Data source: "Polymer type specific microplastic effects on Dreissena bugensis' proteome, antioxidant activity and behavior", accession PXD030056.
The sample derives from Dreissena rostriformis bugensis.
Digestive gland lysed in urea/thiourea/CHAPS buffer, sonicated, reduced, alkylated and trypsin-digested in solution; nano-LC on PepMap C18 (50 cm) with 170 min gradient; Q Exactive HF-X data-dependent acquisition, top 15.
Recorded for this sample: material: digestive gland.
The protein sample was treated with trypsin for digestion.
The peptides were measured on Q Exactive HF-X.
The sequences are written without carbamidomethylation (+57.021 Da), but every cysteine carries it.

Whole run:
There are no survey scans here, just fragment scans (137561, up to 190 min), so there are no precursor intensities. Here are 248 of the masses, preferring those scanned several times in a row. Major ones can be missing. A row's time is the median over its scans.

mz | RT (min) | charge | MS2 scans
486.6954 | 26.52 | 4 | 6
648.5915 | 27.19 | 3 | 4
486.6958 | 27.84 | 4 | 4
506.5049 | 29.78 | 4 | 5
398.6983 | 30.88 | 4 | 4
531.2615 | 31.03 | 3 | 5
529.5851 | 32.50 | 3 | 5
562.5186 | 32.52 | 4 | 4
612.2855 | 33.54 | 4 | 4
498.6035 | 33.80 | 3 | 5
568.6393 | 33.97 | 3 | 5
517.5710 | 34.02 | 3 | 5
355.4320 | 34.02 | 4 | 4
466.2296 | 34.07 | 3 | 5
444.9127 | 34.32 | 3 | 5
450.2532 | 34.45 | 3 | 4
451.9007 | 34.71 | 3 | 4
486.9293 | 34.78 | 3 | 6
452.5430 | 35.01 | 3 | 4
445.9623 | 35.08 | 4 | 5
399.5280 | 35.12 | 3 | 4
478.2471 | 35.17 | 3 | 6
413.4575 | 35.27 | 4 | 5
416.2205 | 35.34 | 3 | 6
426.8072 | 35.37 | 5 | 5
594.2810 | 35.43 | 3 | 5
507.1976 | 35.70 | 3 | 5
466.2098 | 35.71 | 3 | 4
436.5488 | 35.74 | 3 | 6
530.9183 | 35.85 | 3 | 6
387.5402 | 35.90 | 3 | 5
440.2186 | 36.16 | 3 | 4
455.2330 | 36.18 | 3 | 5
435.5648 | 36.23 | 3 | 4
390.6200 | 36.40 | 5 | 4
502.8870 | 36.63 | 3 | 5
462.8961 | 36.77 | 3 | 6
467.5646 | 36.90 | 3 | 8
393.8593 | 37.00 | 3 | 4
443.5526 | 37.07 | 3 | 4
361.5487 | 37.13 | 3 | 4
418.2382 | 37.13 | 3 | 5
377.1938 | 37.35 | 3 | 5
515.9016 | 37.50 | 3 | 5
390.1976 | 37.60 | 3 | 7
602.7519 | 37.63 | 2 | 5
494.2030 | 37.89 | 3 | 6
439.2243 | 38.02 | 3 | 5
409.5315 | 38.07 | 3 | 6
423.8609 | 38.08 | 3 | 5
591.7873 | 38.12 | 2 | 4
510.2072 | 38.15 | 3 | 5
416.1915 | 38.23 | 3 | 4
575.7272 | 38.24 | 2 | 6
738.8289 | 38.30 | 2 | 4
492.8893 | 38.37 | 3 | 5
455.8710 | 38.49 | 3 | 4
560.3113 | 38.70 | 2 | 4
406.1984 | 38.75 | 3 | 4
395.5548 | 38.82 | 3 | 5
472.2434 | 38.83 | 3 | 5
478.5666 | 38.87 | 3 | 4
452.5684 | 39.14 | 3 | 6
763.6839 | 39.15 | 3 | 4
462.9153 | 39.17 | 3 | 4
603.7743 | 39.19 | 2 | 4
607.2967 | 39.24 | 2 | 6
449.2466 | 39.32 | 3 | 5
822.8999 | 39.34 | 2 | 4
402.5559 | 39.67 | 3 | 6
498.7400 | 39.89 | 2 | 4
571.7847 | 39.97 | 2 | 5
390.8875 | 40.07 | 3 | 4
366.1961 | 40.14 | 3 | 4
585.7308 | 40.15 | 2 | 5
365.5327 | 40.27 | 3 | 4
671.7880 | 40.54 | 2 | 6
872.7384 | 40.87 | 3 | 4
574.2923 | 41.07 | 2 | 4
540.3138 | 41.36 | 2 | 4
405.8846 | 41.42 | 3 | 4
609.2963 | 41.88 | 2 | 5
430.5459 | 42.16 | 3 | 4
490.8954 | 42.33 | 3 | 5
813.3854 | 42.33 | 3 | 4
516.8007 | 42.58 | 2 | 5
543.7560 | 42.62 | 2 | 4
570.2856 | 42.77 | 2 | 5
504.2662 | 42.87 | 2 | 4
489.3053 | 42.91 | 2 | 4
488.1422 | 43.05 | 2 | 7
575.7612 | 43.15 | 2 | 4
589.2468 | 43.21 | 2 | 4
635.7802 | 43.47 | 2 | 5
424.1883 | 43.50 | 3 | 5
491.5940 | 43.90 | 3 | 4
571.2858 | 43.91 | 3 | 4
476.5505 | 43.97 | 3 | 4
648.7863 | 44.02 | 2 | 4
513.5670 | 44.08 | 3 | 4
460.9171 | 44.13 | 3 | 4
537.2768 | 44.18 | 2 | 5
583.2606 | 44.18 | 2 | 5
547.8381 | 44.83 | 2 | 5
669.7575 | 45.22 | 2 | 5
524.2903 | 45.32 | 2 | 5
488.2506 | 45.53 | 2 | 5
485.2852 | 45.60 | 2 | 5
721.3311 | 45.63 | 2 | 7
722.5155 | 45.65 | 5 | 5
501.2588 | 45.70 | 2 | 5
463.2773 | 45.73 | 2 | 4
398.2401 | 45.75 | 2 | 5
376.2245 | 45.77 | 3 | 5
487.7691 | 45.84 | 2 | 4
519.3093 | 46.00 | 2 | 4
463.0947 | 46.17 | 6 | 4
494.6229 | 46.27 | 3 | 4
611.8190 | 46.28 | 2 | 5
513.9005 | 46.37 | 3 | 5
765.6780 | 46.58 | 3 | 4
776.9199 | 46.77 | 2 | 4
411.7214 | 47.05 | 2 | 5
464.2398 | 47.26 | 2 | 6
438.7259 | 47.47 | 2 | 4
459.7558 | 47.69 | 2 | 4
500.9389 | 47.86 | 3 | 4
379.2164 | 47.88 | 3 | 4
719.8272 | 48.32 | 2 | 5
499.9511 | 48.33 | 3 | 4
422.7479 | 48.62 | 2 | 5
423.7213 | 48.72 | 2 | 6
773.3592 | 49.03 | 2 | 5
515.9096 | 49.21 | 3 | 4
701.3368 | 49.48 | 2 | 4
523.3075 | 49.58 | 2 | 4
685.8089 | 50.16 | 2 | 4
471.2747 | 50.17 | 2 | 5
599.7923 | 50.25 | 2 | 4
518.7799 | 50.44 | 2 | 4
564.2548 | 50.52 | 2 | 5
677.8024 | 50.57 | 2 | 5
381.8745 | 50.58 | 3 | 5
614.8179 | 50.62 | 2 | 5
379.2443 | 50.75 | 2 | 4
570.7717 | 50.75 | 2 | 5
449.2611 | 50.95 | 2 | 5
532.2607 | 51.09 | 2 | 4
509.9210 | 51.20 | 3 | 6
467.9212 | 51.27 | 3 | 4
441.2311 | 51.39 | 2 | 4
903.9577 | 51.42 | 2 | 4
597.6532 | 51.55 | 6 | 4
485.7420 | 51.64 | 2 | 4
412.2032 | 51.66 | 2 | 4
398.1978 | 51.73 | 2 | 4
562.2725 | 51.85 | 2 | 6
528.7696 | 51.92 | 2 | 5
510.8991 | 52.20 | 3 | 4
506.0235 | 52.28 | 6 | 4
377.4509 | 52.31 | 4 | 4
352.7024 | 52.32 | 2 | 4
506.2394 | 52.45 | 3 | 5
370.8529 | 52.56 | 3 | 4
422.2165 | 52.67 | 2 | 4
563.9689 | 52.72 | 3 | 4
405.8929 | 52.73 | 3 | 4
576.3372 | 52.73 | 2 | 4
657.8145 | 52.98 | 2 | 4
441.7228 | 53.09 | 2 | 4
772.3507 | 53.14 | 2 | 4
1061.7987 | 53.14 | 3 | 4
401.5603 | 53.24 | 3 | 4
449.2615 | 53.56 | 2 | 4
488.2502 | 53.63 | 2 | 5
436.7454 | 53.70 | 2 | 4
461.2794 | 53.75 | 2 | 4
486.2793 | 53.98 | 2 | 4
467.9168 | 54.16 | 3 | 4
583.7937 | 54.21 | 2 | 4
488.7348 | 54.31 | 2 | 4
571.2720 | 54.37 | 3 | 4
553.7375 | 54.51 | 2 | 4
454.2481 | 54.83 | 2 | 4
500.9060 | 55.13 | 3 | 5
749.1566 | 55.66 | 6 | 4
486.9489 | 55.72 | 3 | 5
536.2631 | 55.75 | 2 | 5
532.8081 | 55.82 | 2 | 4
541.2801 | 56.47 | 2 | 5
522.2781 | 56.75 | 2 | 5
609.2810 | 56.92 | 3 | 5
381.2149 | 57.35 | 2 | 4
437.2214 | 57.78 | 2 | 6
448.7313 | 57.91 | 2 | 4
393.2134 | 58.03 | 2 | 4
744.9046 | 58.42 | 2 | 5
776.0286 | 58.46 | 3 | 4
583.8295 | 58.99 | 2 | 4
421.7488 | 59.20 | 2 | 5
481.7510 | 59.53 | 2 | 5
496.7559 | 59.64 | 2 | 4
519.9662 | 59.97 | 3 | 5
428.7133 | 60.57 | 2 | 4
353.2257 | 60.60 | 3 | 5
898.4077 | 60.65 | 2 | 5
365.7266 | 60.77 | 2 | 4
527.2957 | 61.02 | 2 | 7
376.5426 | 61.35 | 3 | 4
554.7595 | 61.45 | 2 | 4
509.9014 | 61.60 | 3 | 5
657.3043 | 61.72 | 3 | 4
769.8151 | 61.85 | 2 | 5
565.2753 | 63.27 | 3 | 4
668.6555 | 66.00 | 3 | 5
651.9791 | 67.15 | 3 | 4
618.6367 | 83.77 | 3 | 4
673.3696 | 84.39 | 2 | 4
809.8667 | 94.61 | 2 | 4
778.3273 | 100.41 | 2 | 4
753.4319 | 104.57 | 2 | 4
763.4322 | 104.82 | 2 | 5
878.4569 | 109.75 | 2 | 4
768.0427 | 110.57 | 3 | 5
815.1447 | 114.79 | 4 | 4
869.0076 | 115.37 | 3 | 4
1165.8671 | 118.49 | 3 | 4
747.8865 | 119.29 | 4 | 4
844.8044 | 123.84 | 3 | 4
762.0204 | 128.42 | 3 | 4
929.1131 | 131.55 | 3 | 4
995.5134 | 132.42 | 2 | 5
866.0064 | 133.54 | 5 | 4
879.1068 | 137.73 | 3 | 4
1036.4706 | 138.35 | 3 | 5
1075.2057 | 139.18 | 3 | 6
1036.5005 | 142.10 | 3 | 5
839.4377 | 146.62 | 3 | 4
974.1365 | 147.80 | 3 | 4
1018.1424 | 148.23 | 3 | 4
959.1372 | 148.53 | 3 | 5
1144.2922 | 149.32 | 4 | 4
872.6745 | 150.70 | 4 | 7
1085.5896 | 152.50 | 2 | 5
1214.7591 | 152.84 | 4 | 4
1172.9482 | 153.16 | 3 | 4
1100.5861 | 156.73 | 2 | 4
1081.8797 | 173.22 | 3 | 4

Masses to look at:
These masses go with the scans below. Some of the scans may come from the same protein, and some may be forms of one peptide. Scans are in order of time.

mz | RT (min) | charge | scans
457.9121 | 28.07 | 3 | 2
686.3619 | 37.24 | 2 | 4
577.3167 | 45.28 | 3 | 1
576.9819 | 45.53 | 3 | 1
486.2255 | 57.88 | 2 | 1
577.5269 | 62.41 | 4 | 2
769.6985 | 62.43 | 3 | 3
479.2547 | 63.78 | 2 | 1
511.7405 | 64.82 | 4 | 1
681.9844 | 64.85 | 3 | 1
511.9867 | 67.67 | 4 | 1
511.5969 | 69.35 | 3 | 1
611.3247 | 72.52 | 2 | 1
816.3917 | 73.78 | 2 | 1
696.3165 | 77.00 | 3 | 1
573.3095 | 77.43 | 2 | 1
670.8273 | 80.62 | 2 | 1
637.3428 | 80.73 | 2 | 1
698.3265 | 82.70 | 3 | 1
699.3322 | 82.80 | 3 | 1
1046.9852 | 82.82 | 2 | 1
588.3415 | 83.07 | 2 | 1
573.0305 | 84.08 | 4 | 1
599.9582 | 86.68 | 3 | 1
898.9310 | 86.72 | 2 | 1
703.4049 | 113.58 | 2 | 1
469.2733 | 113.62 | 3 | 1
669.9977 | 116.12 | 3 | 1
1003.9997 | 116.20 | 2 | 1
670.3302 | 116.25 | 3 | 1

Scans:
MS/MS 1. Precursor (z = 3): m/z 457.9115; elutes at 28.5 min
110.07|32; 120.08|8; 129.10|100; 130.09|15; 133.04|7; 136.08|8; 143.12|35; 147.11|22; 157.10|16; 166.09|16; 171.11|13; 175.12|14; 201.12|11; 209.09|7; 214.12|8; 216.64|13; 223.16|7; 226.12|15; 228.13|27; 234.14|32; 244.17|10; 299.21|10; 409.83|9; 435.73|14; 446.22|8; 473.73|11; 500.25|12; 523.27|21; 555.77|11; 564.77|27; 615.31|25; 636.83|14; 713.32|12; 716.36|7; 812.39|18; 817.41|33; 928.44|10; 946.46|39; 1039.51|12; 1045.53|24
Peak annotations:
ion	m/z
y1	147.11
y2	234.14
y4	446.22
y6	716.36
y7	817.41
y8	946.46
y8 2+	473.73
y9	1045.53
y9 2+	523.27
y12 2+	636.83
b2	157.10
b3	214.12
y1-NH3	130.09
y3-H2O 2+	166.09
y8-H2O	928.44
a2	129.10
int(GI-CO)	143.12
int(GI)	171.11
int(GGI)	228.13
Possible peptides: {"VGGIVETNRPDSK": "99%"}
From: 26S proteasome non-ATPase regulatory subunit 6 (DPMN_118312, A0A9D4GGJ0, Dreissena polymorpha)

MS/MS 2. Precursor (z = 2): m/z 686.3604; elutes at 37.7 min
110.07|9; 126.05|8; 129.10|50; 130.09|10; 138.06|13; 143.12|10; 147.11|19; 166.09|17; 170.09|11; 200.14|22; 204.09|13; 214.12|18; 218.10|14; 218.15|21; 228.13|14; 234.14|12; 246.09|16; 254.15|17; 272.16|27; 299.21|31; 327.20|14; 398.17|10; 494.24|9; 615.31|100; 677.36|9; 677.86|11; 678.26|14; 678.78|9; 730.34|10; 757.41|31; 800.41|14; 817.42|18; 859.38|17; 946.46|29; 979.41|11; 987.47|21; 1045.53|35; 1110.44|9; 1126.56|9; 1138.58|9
Same neutral mass as scan 1, in a different charge state, but 9 min later. Recurring here: scan 1's b3, y1, y2, y7, y8 and y9.
Peak annotations:
ion	m/z
y1	147.11
y2	234.14
y7	817.42
y8	946.46
y9	1045.53
b3	214.12
b4	327.20
b11	1138.58
y1-NH3	130.09
a2	129.10
a4	299.21
precursor-H2O 2+	677.36
int(GGI)	228.13
precursor-H2O 2+ isotope	677.86
Possible peptides: {"VGGIVETNRPDSK": "90%"}
From: 26S proteasome non-ATPase regulatory subunit 6 (DPMN_118312, A0A9D4GGJ0, Dreissena polymorpha)

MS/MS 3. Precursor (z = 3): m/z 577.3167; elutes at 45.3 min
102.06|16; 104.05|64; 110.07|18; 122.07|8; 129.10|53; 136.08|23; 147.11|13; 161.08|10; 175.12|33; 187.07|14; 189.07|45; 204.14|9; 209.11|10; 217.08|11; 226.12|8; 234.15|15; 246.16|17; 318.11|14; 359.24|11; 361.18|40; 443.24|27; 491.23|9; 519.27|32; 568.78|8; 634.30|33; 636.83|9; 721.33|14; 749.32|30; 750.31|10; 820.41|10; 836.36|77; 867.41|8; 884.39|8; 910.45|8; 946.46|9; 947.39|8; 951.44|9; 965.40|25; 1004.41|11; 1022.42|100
Peak annotations:
ion	m/z
y1	147.11
y2	234.15
y8	946.46
y12 2+	636.83
y1-H2O	129.10
imm(E)	102.06
Possible peptides: {"IDKVGGIVETNRPDSK isolated at M+2": "85%"}
From: 26S proteasome non-ATPase regulatory subunit 6 (DPMN_118312, A0A9D4GGJ0, Dreissena polymorpha)

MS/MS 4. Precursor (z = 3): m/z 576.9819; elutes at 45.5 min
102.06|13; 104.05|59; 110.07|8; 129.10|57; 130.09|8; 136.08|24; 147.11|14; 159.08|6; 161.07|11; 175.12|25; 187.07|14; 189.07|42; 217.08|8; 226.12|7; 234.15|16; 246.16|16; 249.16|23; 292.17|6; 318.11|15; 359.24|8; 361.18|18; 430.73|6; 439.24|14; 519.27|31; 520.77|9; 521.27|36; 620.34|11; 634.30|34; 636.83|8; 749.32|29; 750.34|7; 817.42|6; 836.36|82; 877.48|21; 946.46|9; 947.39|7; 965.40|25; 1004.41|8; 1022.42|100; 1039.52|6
Peak annotations:
ion	m/z
y1	147.11
y2	234.15
y7	817.42
y8	946.46
y12 2+	636.83
y1-H2O	129.10
y1-NH3	130.09
imm(E)	102.06
Possible peptides: {"IDKVGGIVETNRPDSK isolated at M+1": "90%"}
From: 26S proteasome non-ATPase regulatory subunit 6 (DPMN_118312, A0A9D4GGJ0, Dreissena polymorpha)

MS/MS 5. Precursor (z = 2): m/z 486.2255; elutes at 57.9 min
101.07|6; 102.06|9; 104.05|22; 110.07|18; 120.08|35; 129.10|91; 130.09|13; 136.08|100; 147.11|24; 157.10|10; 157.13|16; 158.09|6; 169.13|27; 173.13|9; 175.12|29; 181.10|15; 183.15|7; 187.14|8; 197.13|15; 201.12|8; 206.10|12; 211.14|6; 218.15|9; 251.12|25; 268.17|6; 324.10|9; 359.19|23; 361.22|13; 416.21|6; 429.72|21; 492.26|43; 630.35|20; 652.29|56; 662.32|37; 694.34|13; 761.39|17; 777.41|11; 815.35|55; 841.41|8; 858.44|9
Peak annotations:
ion	m/z
y1	175.12
y3	361.22
y4	492.26
y5	652.29
y6	815.35
b2	157.10
y1-NH3	158.09
a2	129.10
int(YC)	324.10
imm(M)	104.05
imm(Y)	136.08
Possible peptides: {"GVYCMSVR": "99%"}
From: 26S proteasome non-ATPase regulatory subunit 6 (DPMN_118312, A0A9D4GGJ0, Dreissena polymorpha)

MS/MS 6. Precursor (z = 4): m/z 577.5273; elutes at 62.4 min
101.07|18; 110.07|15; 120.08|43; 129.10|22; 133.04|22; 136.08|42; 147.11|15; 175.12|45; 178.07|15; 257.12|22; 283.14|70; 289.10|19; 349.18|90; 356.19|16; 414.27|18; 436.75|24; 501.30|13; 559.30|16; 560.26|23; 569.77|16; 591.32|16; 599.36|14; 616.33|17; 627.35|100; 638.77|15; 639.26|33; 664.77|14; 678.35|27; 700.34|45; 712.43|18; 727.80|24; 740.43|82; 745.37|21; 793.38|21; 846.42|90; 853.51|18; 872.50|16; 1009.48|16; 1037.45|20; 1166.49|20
Peak annotations:
ion	m/z
y1	175.12
y5	591.32
y6	678.35
y7	793.38
y9	1037.45
y10	1166.49
y12 2+	727.80
b5	627.35
b6	740.43
b7	853.51
y11-H2O 2+	638.77
y11-NH3 2+	639.26
a5	599.36
a6	712.43
imm(Q)	101.07
imm(C(cam))	133.04
Possible peptides: {"LRDIEIICQEDEDSSSNKR": "99%"}
From: Microtubule-associated protein RP/EB family member 1 (DPMN_155014, A0A9D4J7I1, Dreissena polymorpha)

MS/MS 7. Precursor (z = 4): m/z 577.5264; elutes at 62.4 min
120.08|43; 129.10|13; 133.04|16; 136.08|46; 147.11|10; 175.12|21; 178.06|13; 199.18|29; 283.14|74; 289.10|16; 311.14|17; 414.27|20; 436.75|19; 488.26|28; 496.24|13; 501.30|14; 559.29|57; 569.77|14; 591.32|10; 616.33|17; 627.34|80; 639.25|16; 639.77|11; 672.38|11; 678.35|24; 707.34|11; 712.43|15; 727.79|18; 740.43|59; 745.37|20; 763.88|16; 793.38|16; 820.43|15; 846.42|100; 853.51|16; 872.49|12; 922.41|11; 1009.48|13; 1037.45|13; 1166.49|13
Same precursor as scan 6 and at about the same time. Recurring here: scan 6's b7, y1, y5, y6, y7, y9, y10 and y12 2+.
Peak annotations:
ion	m/z
y1	175.12
y5	591.32
y6	678.35
y7	793.38
y8	922.41
y9	1037.45
y10	1166.49
y12 2+	727.79
b5	627.34
b6	740.43
b7	853.51
a6	712.43
imm(C(cam))	133.04
Possible peptides: {"LRDIEIICQEDEDSSSNKR": "99%"}
From: Microtubule-associated protein RP/EB family member 1 (DPMN_155014, A0A9D4J7I1, Dreissena polymorpha)

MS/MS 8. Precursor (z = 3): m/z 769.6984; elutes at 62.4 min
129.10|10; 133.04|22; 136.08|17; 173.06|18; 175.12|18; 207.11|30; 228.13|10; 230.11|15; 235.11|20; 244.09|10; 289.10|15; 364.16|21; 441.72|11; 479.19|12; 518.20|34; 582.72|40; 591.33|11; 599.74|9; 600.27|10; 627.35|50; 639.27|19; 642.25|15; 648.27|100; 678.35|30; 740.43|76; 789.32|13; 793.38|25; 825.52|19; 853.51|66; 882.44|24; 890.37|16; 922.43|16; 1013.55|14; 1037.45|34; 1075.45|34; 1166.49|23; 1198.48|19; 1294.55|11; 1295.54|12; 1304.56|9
Same neutral mass as scan 7, at another charge and at about the same time. The peaks in common include scan 7's b7, y1, y5, y6, y7, y8, y9 and y10.
Peak annotations:
ion	m/z
y1	175.12
y5	591.33
y6	678.35
y7	793.38
y8	922.43
y9	1037.45
y10	1166.49
y11	1294.55
b5	627.35
b6	740.43
b7	853.51
b8	1013.55
y11-NH3 2+	639.27
a7	825.52
int(CQ)	289.10
imm(C(cam))	133.04
Possible peptides: {"LRDIEIICQEDEDSSSNKR": "99%"}
From: Microtubule-associated protein RP/EB family member 1 (DPMN_155014, A0A9D4J7I1, Dreissena polymorpha)

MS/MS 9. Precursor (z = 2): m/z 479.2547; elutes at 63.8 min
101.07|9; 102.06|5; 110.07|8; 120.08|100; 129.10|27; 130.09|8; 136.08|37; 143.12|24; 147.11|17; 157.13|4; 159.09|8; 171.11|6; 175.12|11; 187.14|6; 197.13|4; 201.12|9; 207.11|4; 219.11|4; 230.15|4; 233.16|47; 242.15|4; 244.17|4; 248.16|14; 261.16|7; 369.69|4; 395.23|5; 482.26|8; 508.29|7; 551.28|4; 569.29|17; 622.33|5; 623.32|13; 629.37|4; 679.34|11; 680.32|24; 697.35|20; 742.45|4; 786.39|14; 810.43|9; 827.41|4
Peak annotations:
ion	m/z
y1	147.11
y2	248.16
y3	395.23
y4	482.26
y5	569.29
y6	697.35
y7	810.43
b2	261.16
y1-H2O	129.10
y1-NH3	130.09
y2-H2O	230.15
y5-H2O	551.28
y6-H2O	679.34
y6-NH3	680.32
a2	233.16
int(LQ)	242.15
imm(Q)	101.07
imm(F)	120.08
Possible peptides: {"FLQSSFTK": "99%"}
From: Microtubule-associated protein RP/EB family member 1 (DPMN_155014, A0A9D4J7I1, Dreissena polymorpha)

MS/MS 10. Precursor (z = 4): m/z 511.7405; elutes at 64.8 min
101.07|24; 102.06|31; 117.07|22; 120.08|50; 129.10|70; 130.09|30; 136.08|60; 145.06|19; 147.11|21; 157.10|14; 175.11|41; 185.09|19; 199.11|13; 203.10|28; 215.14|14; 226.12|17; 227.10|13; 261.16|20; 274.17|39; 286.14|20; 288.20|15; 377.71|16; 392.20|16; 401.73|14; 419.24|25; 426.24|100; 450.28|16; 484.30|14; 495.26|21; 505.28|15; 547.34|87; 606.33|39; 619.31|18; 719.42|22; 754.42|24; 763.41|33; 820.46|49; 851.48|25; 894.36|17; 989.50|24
Peak annotations:
ion	m/z
y1	147.11
y3	450.28
y4	547.34
y4 2+	274.17
y6	763.41
y8	989.50
y8 2+	495.26
b2	145.06
y1-H2O	129.10
y1-NH3	130.09
a2	117.07
imm(Q)	101.07
imm(E)	102.06
imm(F)	120.08
imm(Y)	136.08
Possible peptides: {"GSQNDYFKDPESEPFRK": "90%"}
From: RRM domain-containing protein (DPMN_075647, A0A9D3YKS8, Dreissena polymorpha)

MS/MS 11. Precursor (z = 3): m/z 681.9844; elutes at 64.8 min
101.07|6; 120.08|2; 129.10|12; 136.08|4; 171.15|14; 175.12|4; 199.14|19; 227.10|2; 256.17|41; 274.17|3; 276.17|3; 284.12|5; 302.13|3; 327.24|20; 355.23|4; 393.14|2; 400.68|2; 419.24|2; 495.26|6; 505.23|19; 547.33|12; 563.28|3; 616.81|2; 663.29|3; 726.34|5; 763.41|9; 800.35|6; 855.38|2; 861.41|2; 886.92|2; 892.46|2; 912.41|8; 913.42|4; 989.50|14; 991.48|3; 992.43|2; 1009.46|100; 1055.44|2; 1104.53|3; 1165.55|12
Same neutral mass as scan 10, in a different charge state and at about the same time. The peaks in common include scan 10's y4, y4 2+, y6, y8 and y8 2+.
Peak annotations:
ion	m/z
y4	547.33
y4 2+	274.17
y6	763.41
y7	892.46
y8	989.50
y8 2+	495.26
y9	1104.53
y10 2+	616.81
b9	1055.44
y1-H2O	129.10
imm(Q)	101.07
imm(F)	120.08
imm(Y)	136.08
Possible peptides: {"GSQNDYFKDPESEPFRK": "90%"}
From: RRM domain-containing protein (DPMN_075647, A0A9D3YKS8, Dreissena polymorpha)

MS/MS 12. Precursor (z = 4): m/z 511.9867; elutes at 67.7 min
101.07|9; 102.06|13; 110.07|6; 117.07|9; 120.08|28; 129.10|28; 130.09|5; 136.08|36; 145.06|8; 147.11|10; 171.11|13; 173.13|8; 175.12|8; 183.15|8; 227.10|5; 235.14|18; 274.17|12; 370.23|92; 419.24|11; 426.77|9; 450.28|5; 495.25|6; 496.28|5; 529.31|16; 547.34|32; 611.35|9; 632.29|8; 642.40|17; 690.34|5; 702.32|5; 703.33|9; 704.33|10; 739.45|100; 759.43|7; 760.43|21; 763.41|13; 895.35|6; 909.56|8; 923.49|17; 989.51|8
Relative to scan 10, this peptide measures about 0.98 Da heavier. The peaks in common include scan 10's b2, y1, y3, y4, y4 2+, y6, y8 and y8 2+.
Peak annotations:
ion	m/z
y1	147.11
y3	450.28
y4	547.34
y4 2+	274.17
y6	763.41
y8	989.51
y8 2+	495.25
b2	145.06
y1-H2O	129.10
y1-NH3	130.09
a2	117.07
imm(Q)	101.07
imm(E)	102.06
imm(F)	120.08
imm(Y)	136.08
Possible peptides: {"GSQN(+0.98)DYFKDPESEPFRK": "70%", "GSQ(+0.98)NDYFKDPESEPFRK": "15%"}
From: RRM domain-containing protein (DPMN_075647, A0A9D3YKS8, Dreissena polymorpha)

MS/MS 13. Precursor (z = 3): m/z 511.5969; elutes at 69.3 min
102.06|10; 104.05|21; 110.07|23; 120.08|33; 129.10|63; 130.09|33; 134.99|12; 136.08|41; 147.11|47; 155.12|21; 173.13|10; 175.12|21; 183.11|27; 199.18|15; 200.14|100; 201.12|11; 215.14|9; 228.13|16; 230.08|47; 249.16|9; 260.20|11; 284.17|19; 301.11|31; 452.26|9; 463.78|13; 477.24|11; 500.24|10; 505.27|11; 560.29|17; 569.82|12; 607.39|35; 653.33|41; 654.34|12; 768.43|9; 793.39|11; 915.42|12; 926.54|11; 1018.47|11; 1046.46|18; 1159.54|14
Peak annotations:
ion	m/z
y1	147.11
y2	260.20
y4	505.27
y7 2+	452.26
y9 2+	560.29
y11 2+	653.33
b2	228.13
y1-H2O	129.10
y1-NH3	130.09
a2	200.14
imm(E)	102.06
imm(M)	104.05
Possible peptides: {"NLGESEIRENMLK": "95%"}
From: 26S proteasome non-ATPase regulatory subunit 6 (DPMN_118312, A0A9D4GGJ0, Dreissena polymorpha)

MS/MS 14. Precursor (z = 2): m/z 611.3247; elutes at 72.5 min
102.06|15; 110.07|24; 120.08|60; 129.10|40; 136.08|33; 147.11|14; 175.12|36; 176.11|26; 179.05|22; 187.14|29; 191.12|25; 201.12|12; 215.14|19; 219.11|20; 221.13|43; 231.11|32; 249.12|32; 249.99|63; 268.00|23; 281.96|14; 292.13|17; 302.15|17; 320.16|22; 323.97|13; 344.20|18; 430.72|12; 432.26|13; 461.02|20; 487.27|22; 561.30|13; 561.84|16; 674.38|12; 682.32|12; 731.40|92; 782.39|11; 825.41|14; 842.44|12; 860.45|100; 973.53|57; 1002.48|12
Peak annotations:
ion	m/z
y1	175.12
y3	432.26
y4	561.30
y5	674.38
y6	731.40
y7	860.45
y7 2+	430.72
y8	973.53
y8 2+	487.27
b2	249.12
y7-H2O	842.44
b2-H2O	231.11
b3-H2O	344.20
a2	221.13
int(TI-CO)	187.14
int(TI)	215.14
imm(E)	102.06
imm(F)	120.08
Possible peptides: {"FTIEGLEKER": "99%"}
From: Microtubule-associated protein RP/EB family member 1 (DPMN_155014, A0A9D4J7I1, Dreissena polymorpha)

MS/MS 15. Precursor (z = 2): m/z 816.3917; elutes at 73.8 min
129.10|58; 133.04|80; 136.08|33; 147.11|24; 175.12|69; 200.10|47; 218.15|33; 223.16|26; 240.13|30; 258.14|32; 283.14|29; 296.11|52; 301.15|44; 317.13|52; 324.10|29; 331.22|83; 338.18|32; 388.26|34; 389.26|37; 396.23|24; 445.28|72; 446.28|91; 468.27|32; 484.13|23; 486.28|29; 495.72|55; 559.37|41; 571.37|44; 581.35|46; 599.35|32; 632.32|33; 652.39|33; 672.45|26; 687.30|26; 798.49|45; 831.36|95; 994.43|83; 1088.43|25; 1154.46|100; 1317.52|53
Peak annotations:
ion	m/z
y1	175.12
y2	331.22
y4	632.32
y8 2+	495.72
b2	200.10
b3	301.15
y9-NH3	1088.43
b3-H2O	283.14
b4-H2O	396.23
Possible peptides: {"AQTLIDEGGDWDRR": "90%"}
From: 26S proteasome non-ATPase regulatory subunit 6 (DPMN_118312, A0A9D4GGJ0, Dreissena polymorpha)

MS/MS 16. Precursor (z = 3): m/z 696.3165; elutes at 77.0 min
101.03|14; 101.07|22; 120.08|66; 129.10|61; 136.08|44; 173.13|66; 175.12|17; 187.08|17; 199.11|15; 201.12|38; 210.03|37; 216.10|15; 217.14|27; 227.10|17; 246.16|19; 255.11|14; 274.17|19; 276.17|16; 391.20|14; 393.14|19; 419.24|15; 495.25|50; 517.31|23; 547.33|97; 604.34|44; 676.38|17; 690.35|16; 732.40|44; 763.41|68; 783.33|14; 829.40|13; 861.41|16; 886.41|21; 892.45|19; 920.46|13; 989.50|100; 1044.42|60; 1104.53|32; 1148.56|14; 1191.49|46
Against scan 10, the neutral mass is about 42.99 Da heavier. Recurring here: scan 10's y4, y4 2+, y6, y8 and y8 2+.
Peak annotations:
ion	m/z
y4	547.33
y4 2+	274.17
y5	676.38
y6	763.41
y7	892.45
y8	989.50
y8 2+	495.25
y9	1104.53
y11 2+	690.35
y13 2+	829.40
y14 2+	886.41
b1	101.03
y1-H2O	129.10
int(PE-CO)	199.11
int(SQ)	216.10
int(PE)	227.10
int(FK)	276.17
int(FKD)	391.20
int(NDY)	393.14
imm(Q)	101.07
imm(F)	120.08
imm(Y)	136.08
Possible peptides: {"(+43.01)-GSQNDYFKDPESEPFRK": "85%"}
From: RRM domain-containing protein (DPMN_075647, A0A9D3YKS8, Dreissena polymorpha)

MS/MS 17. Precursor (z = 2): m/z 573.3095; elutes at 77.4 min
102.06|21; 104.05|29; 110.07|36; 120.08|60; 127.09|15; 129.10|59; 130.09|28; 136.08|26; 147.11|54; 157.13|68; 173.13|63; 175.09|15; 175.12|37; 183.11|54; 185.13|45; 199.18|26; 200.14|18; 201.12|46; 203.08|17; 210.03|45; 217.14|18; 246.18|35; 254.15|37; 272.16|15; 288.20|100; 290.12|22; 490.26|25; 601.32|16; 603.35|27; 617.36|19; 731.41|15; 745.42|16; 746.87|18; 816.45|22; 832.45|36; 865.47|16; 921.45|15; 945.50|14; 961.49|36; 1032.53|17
Peak annotations:
ion	m/z
y1	175.12
y2	288.20
y4	490.26
y5	603.35
y6	731.41
y7	832.45
y8	961.49
b2	185.13
a2	157.13
imm(E)	102.06
Possible peptides: {"ALETQLSDLR": "99%"}
From: Microtubule-associated protein RP/EB family member 1 (DPMN_155014, A0A9D4J7I1, Dreissena polymorpha)

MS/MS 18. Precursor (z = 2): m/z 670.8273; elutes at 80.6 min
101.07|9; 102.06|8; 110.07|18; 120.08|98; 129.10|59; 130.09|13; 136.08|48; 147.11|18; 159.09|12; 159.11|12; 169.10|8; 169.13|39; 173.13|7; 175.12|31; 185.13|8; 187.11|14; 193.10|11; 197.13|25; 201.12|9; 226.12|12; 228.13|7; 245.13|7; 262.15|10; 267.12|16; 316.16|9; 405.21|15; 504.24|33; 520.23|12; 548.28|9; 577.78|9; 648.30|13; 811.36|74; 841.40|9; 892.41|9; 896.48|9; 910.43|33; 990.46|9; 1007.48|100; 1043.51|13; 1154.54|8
Peak annotations:
ion	m/z
y1	175.12
y3	405.21
y4	520.23
y5	648.30
y6	811.36
y7	910.43
y8	1007.48
y8 2+	504.24
y9	1154.54
y9 2+	577.78
b2	187.11
y7-H2O	892.41
y8-NH3	990.46
b2-H2O	169.10
b3-H2O	316.16
a2	159.11
int(PV-CO)	169.13
int(PV)	197.13
int(FP)	245.13
imm(Q)	101.07
imm(E)	102.06
imm(F)	120.08
imm(Y)	136.08
Possible peptides: {"VSFPVYQDTER": "99%"}
From: Selenoprotein P N-terminal domain-containing protein (DPMN_170250, A0A9D4DZ40, Dreissena polymorpha)

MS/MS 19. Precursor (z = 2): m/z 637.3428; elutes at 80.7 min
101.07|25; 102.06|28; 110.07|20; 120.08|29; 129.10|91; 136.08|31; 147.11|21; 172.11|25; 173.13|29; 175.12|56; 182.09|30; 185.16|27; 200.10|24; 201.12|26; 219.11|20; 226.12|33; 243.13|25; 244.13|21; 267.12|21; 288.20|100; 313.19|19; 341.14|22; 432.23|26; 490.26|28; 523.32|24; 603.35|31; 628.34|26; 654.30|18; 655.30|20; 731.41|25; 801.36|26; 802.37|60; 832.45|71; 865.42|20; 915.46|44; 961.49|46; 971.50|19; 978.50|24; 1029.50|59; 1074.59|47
Against scan 17, this peptide measures about 128.07 Da heavier. Recurring here: that scan's y1, y2, y4, y5, y6, y7 and y8. Moved by the same mass: that scan's b2 to 313.19 (b3 here).
Peak annotations:
ion	m/z
y1	175.12
y2	288.20
y4	490.26
y5	603.35
y6	731.41
y7	832.45
y8	961.49
y9	1074.59
b2	200.10
b3	313.19
b2-H2O	182.09
a1	101.07
a2	172.11
precursor-H2O 2+	628.34
int(LS-CO)	173.13
int(LS)	201.12
int(LE)	243.13
imm(E)	102.06
Possible peptides: {"QALETQLSDLR": "99%"}
From: Microtubule-associated protein RP/EB family member 1 (DPMN_155014, A0A9D4J7I1, Dreissena polymorpha)

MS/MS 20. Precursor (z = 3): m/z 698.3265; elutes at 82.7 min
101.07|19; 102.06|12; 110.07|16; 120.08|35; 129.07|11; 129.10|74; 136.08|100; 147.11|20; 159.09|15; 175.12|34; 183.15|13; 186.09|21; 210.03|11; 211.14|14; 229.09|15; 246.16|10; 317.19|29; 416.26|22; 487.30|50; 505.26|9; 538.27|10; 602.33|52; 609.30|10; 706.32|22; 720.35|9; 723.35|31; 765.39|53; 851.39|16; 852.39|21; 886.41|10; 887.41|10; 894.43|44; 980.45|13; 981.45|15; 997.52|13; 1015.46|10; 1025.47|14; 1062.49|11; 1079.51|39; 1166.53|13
Peak annotations:
ion	m/z
y1	175.12
y2	246.16
y3	317.19
y4	416.26
y5	487.30
y6	602.33
y7	765.39
y8	894.43
y10	1079.51
b4	538.27
b5	609.30
b6	723.35
b7	886.41
y10-NH3	1062.49
b6-NH3	706.32
int(AN)	186.09
imm(Q)	101.07
imm(E)	102.06
imm(F)	120.08
imm(Y)	136.08
b7 isotope	887.41
Possible peptides: {"KFFDANYQGQEYDAVAAR": "99%"}
From: Microtubule-associated protein RP/EB family member 1 (DPMN_155014, A0A9D4J7I1, Dreissena polymorpha)

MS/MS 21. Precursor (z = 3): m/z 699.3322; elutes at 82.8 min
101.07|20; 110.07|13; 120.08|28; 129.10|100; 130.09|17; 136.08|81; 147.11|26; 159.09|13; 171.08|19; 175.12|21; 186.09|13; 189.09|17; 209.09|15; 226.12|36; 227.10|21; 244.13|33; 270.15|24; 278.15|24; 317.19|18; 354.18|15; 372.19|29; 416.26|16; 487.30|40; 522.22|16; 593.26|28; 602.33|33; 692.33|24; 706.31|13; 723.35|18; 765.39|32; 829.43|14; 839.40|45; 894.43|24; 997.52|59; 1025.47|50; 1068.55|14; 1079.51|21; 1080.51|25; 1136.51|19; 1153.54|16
Peak annotations:
ion	m/z
y1	175.12
y3	317.19
y4	416.26
y5	487.30
y6	602.33
y7	765.39
y8	894.43
y10	1079.51
b6	723.35
b6-NH3	706.31
precursor-H2O 3+	692.33
imm(Q)	101.07
imm(F)	120.08
imm(Y)	136.08
y10 isotope	1080.51
Possible peptides: {"KFFDANYQGQEYDAVAAR isolated at M+3": "99%"}
From: Microtubule-associated protein RP/EB family member 1 (DPMN_155014, A0A9D4J7I1, Dreissena polymorpha)

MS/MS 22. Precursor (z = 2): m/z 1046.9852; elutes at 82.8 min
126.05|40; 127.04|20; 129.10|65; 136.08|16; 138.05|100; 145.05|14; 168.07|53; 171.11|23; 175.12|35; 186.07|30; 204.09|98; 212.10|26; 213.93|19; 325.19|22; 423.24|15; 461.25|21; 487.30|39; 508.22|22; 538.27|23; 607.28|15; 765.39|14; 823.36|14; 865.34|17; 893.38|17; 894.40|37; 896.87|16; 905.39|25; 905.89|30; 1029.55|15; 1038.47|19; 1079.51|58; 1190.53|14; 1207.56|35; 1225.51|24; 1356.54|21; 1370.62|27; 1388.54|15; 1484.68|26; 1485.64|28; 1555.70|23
Same neutral mass as scan 20, at another charge and at about the same time. The peaks in common include that scan's b4, y1, y5, y7 and y10.
Peak annotations:
ion	m/z
y1	175.12
y5	487.30
y7	765.39
y10	1079.51
y11	1207.56
y12	1370.62
y13	1484.68
y14	1555.70
b3	423.24
b4	538.27
y11-NH3	1190.53
precursor-NH3 2+	1038.47
imm(Y)	136.08
Possible peptides: {"KFFDANYQGQEYDAVAAR": "99%"}
From: Microtubule-associated protein RP/EB family member 1 (DPMN_155014, A0A9D4J7I1, Dreissena polymorpha)

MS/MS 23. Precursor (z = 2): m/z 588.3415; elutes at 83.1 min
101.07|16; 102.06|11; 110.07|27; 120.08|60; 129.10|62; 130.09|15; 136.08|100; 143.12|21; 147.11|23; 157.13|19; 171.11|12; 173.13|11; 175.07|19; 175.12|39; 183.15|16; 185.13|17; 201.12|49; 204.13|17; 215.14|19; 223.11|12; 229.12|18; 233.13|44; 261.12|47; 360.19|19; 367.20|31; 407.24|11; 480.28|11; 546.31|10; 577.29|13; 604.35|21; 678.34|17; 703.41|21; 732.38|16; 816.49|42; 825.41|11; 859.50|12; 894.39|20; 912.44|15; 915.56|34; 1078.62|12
Peak annotations:
ion	m/z
y1	175.12
y5	604.35
y6	703.41
y7	816.49
y8	915.56
y9	1078.62
b2	261.12
b3	360.19
a2	233.13
imm(Q)	101.07
imm(Y)	136.08
Possible peptides: {"PYVIVSTQIR": "95%"}
From: GTP cyclohydrolase 1 feedback regulatory protein (DPMN_102284, A0A9D4R8Y5, Dreissena polymorpha)

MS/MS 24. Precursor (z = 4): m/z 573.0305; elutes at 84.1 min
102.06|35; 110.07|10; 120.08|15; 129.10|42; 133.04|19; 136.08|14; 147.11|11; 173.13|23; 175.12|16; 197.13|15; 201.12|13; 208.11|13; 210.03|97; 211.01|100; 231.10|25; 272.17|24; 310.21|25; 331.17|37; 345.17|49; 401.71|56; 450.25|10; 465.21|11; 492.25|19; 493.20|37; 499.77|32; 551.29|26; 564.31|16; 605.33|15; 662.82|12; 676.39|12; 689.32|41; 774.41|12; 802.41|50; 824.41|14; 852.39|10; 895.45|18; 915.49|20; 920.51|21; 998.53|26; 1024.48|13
Peak annotations:
ion	m/z
y1	175.12
y3	450.25
y4	551.29
y6	824.41
y7	895.45
y8	1024.48
y11 2+	662.82
b4	492.25
b5	605.33
b7	852.39
b12-NH3 2+	689.32
imm(E)	102.06
imm(F)	120.08
imm(C(cam))	133.04
imm(Y)	136.08
Possible peptides: {"KAEYLCSIGDKEACLTQFR": "99%"}
From: 26S proteasome non-ATPase regulatory subunit 6 (DPMN_118312, A0A9D4GGJ0, Dreissena polymorpha)

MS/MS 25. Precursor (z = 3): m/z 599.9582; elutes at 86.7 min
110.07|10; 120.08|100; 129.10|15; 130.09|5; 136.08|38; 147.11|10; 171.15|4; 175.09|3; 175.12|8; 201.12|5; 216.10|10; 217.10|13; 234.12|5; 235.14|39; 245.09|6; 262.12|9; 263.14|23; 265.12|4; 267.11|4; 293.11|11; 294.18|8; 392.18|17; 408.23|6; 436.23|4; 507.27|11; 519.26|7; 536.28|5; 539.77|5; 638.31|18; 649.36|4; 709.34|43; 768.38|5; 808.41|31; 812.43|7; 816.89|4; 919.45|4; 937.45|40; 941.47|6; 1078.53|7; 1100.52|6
Peak annotations:
ion	m/z
y1	147.11
y2	294.18
y3	408.23
y4	536.28
y5	649.36
y6	812.43
y7	941.47
y8	1078.53
y8 2+	539.77
y12 2+	768.38
b2	262.12
y1-H2O	129.10
y1-NH3	130.09
y4-NH3	519.26
y11-NH3 2+	709.34
b2-NH3	245.09
b13-H2O 2+	816.89
a2	234.12
int(NT)	216.10
int(EY-CO)	265.12
int(EH)	267.11
int(EY)	293.11
imm(H)	110.07
imm(F)	120.08
imm(Y)	136.08
Possible peptides: {"FNTNLEHEYIQNFK isolated at M+1": "99%"}
From: Microtubule-associated protein RP/EB family member 1 (DPMN_155014, A0A9D4J7I1, Dreissena polymorpha)

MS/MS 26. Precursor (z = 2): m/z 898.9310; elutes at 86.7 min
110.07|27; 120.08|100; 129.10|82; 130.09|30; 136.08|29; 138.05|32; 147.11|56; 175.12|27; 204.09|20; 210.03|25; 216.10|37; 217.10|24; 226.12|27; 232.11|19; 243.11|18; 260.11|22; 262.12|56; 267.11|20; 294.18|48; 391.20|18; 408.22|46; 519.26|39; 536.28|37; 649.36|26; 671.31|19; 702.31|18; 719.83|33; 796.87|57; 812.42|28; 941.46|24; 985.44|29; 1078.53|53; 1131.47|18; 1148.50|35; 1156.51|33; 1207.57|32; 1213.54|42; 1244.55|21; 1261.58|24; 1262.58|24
Peak annotations:
ion	m/z
y1	147.11
y2	294.18
y3	408.22
y4	536.28
y5	649.36
y6	812.42
y7	941.46
y8	1078.53
y9	1207.57
b2	262.12
b8	985.44
b9	1148.50
b10	1261.58
y1-H2O	129.10
y1-NH3	130.09
y3-NH3	391.20
y4-NH3	519.26
b6-NH3	702.31
b9-NH3	1131.47
b10-NH3	1244.55
int(NT)	216.10
int(QN)	243.11
int(EH)	267.11
imm(H)	110.07
imm(F)	120.08
imm(Y)	136.08
b10 isotope	1262.58
Possible peptides: {"FNTNLEHEYIQNFK": "99%"}
From: Microtubule-associated protein RP/EB family member 1 (DPMN_155014, A0A9D4J7I1, Dreissena polymorpha)

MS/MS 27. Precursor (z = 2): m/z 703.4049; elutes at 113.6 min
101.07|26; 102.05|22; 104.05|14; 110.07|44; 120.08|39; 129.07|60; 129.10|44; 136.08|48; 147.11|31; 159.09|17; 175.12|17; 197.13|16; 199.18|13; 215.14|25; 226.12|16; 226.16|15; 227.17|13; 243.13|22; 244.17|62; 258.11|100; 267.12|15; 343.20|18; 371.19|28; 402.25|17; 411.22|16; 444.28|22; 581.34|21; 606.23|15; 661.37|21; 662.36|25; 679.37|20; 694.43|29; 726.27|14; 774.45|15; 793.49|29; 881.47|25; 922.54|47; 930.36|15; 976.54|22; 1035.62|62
Peak annotations:
ion	m/z
y1	147.11
y2	244.17
y4	444.28
y5	581.34
y6	694.43
y7	793.49
y8	922.54
y9	1035.62
b2	129.07
b3	258.11
b4	371.19
y1-H2O	129.10
y2-H2O	226.16
a2	101.07
a4	343.20
int(IL-CO)	199.18
int(EI-CO)	215.14
int(IL)	227.17
int(EI)	243.13
imm(E)	102.05
imm(H)	110.07
Possible peptides: {"GAEILEVLHSLPK": "99%"}
From: 26S proteasome non-ATPase regulatory subunit 6 (DPMN_118312, A0A9D4GGJ0, Dreissena polymorpha)

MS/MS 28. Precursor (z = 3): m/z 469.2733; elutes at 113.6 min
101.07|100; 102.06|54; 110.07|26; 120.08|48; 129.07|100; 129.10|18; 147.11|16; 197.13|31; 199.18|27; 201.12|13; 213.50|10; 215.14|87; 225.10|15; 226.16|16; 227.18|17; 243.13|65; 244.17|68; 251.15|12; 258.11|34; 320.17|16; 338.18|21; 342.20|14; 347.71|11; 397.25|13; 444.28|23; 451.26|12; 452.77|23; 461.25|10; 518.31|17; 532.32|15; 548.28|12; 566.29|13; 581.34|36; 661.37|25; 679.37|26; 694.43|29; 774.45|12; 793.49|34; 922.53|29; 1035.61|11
The same neutral mass as scan 27, in a different charge state and at about the same time. Shared peaks include scan 27's y1, y2, y4, y5, y6, y7, y8 and y9.
Peak annotations:
ion	m/z
y1	147.11
y2	244.17
y4	444.28
y5	581.34
y6	694.43
y6 2+	347.71
y7	793.49
y7 2+	397.25
y8	922.53
y9	1035.61
y9 2+	518.31
b2	129.07
b3	258.11
y1-H2O	129.10
y2-H2O	226.16
y8-H2O 2+	452.77
a2	101.07
int(IL-CO)	199.18
int(SL)	201.12
int(EI-CO)	215.14
int(HS)	225.10
int(IL)	227.18
int(EI)	243.13
int(LH)	251.15
int(LEV)	342.20
int(LHSL)	451.26
imm(E)	102.06
imm(H)	110.07
Possible peptides: {"GAEILEVLHSLPK": "99%"}
From: 26S proteasome non-ATPase regulatory subunit 6 (DPMN_118312, A0A9D4GGJ0, Dreissena polymorpha)

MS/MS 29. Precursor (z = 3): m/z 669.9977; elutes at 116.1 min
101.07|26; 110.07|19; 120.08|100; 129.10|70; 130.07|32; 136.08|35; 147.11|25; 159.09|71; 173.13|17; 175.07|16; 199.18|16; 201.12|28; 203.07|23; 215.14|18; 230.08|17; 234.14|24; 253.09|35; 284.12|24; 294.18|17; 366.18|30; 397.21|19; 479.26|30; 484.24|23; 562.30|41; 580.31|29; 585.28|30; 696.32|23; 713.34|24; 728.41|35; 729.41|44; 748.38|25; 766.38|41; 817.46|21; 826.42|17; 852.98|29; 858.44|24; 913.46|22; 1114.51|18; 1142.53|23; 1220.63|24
Peak annotations:
ion	m/z
y1	147.11
y2	234.14
y3	397.21
y4	484.24
y5	585.28
y6	713.34
y7	826.42
y8	913.46
y10	1142.53
b2	253.09
b3	366.18
b4	479.26
b5	580.31
b6	766.38
y1-H2O	129.10
y6-NH3	696.32
b5-H2O	562.30
b6-H2O	748.38
int(SL-CO)	173.13
int(DS-CO)	175.07
int(SL)	201.12
int(DS)	203.07
int(IT)	215.14
int(ND)	230.08
imm(Q)	101.07
imm(H)	110.07
imm(Y)	136.08
imm(W)	159.09
Possible peptides: {"HDIITWVNDSLQTSYSK isolated at M+1": "99%"}
From: Microtubule-associated protein RP/EB family member 1 (DPMN_155014, A0A9D4J7I1, Dreissena polymorpha)

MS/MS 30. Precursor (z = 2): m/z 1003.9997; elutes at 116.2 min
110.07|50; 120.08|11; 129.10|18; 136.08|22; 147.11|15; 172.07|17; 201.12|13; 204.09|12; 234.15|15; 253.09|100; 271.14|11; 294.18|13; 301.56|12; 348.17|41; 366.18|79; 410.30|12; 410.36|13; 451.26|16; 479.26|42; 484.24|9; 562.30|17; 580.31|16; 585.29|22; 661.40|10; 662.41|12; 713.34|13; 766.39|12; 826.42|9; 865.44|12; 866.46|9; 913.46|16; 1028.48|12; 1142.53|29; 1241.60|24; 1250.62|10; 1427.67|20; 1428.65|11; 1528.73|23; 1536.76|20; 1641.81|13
Peak annotations:
ion	m/z
y1	147.11
y2	234.15
y4	484.24
y5	585.29
y6	713.34
y7	826.42
y8	913.46
y9	1028.48
y10	1142.53
y11	1241.60
y12	1427.67
y13	1528.73
y14	1641.81
b2	253.09
b3	366.18
b4	479.26
b5	580.31
b6	766.39
y1-H2O	129.10
b3-H2O	348.17
b5-H2O	562.30
a4	451.26
int(SL)	201.12
imm(H)	110.07
imm(Y)	136.08
Possible peptides: {"HDIITWVNDSLQTSYSK": "90%"}
From: Microtubule-associated protein RP/EB family member 1 (DPMN_155014, A0A9D4J7I1, Dreissena polymorpha)

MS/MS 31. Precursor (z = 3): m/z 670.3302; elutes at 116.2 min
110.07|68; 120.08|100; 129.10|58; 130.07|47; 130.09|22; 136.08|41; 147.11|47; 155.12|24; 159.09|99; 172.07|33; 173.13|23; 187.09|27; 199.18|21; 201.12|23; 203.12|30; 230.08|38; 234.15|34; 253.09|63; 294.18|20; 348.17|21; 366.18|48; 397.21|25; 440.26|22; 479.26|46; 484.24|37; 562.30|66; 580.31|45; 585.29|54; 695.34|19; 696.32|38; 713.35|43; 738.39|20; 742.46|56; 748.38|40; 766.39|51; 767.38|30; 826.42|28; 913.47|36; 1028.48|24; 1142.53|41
Peak annotations:
ion	m/z
y1	147.11
y2	234.15
y3	397.21
y4	484.24
y5	585.29
y6	713.35
y7	826.42
y8	913.47
y9	1028.48
y10	1142.53
b2	253.09
b3	366.18
b4	479.26
b5	580.31
b6	766.39
y1-H2O	129.10
y1-NH3	130.09
y6-H2O	695.34
y6-NH3	696.32
b3-H2O	348.17
b5-H2O	562.30
b6-H2O	748.38
a6	738.39
int(SL-CO)	173.13
int(SL)	201.12
int(ND)	230.08
imm(H)	110.07
imm(Y)	136.08
imm(W)	159.09
Possible peptides: {"HDIITWVNDSLQTSYSK isolated at M+2": "95%"}
From: Microtubule-associated protein RP/EB family member 1 (DPMN_155014, A0A9D4J7I1, Dreissena polymorpha)

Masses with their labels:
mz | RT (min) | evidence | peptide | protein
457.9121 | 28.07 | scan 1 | VGGIVETNRPDSK | 26S proteasome non-ATPase regulatory subunit 6 (A0A9D4GGJ0)
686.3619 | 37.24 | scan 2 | VGGIVETNRPDSK | 26S proteasome non-ATPase regulatory subunit 6 (A0A9D4GGJ0)
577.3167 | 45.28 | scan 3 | IDKVGGIVETNRPDSK isolated at M+2 | 26S proteasome non-ATPase regulatory subunit 6 (A0A9D4GGJ0)
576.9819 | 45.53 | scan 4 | IDKVGGIVETNRPDSK isolated at M+1 | 26S proteasome non-ATPase regulatory subunit 6 (A0A9D4GGJ0)
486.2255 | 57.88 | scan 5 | GVYCMSVR | 26S proteasome non-ATPase regulatory subunit 6 (A0A9D4GGJ0)
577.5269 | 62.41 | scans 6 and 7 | LRDIEIICQEDEDSSSNKR | Microtubule-associated protein RP/EB family member 1 (A0A9D4J7I1)
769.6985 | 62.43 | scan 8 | LRDIEIICQEDEDSSSNKR | Microtubule-associated protein RP/EB family member 1 (A0A9D4J7I1)
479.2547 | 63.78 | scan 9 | FLQSSFTK | Microtubule-associated protein RP/EB family member 1 (A0A9D4J7I1)
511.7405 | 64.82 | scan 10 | GSQNDYFKDPESEPFRK | RRM domain-containing protein (A0A9D3YKS8)
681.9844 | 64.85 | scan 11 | GSQNDYFKDPESEPFRK | RRM domain-containing protein (A0A9D3YKS8)
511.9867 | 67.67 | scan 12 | GSQN(+0.98)DYFKDPESEPFRK (uncertain) | RRM domain-containing protein (A0A9D3YKS8)
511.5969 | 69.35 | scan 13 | NLGESEIRENMLK | 26S proteasome non-ATPase regulatory subunit 6 (A0A9D4GGJ0)
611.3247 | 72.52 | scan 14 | FTIEGLEKER | Microtubule-associated protein RP/EB family member 1 (A0A9D4J7I1)
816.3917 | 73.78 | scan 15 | AQTLIDEGGDWDRR | 26S proteasome non-ATPase regulatory subunit 6 (A0A9D4GGJ0)
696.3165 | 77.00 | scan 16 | (+43.01)-GSQNDYFKDPESEPFRK | RRM domain-containing protein (A0A9D3YKS8)
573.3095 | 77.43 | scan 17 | ALETQLSDLR | Microtubule-associated protein RP/EB family member 1 (A0A9D4J7I1)
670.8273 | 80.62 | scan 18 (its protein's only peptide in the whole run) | VSFPVYQDTER | Selenoprotein P N-terminal domain-containing protein (A0A9D4DZ40) (rests on one peptide)
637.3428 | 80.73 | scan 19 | QALETQLSDLR | Microtubule-associated protein RP/EB family member 1 (A0A9D4J7I1)
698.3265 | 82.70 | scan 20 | KFFDANYQGQEYDAVAAR | Microtubule-associated protein RP/EB family member 1 (A0A9D4J7I1)
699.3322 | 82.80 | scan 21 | KFFDANYQGQEYDAVAAR isolated at M+3 | Microtubule-associated protein RP/EB family member 1 (A0A9D4J7I1)
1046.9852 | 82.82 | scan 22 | KFFDANYQGQEYDAVAAR | Microtubule-associated protein RP/EB family member 1 (A0A9D4J7I1)
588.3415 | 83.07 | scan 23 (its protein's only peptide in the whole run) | PYVIVSTQIR | GTP cyclohydrolase 1 feedback regulatory protein (A0A9D4R8Y5) (rests on one peptide)
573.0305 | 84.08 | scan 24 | KAEYLCSIGDKEACLTQFR | 26S proteasome non-ATPase regulatory subunit 6 (A0A9D4GGJ0)
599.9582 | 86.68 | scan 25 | FNTNLEHEYIQNFK isolated at M+1 | Microtubule-associated protein RP/EB family member 1 (A0A9D4J7I1)
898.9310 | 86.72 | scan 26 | FNTNLEHEYIQNFK | Microtubule-associated protein RP/EB family member 1 (A0A9D4J7I1)
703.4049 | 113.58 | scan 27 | GAEILEVLHSLPK | 26S proteasome non-ATPase regulatory subunit 6 (A0A9D4GGJ0)
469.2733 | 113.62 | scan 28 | GAEILEVLHSLPK | 26S proteasome non-ATPase regulatory subunit 6 (A0A9D4GGJ0)
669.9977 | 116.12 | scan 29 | HDIITWVNDSLQTSYSK isolated at M+1 | Microtubule-associated protein RP/EB family member 1 (A0A9D4J7I1)
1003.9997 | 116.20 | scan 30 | HDIITWVNDSLQTSYSK | Microtubule-associated protein RP/EB family member 1 (A0A9D4J7I1)
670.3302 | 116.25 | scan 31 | HDIITWVNDSLQTSYSK isolated at M+2 | Microtubule-associated protein RP/EB family member 1 (A0A9D4J7I1)

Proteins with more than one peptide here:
- Scans 1, 2, 3, 4, 5, 13, 15, 24, 27 and 28: 7 peptides of 26S proteasome non-ATPase regulatory subunit 6 (DPMN_118312, A0A9D4GGJ0, Dreissena polymorpha). These scans cover residues 10-41, 80-93, 101-108, 182-194 and 286-301 of its 328 residues.
- Scans 6, 7, 8, 9, 14, 17, 19, 20, 21, 22, 25, 26, 29, 30 and 31: 8 peptides of Microtubule-associated protein RP/EB family member 1 (DPMN_155014, A0A9D4J7I1, Dreissena polymorpha). These scans cover residues 18-34, 63-84, 113-130, 210-230 and 237-255 of its 282 residues.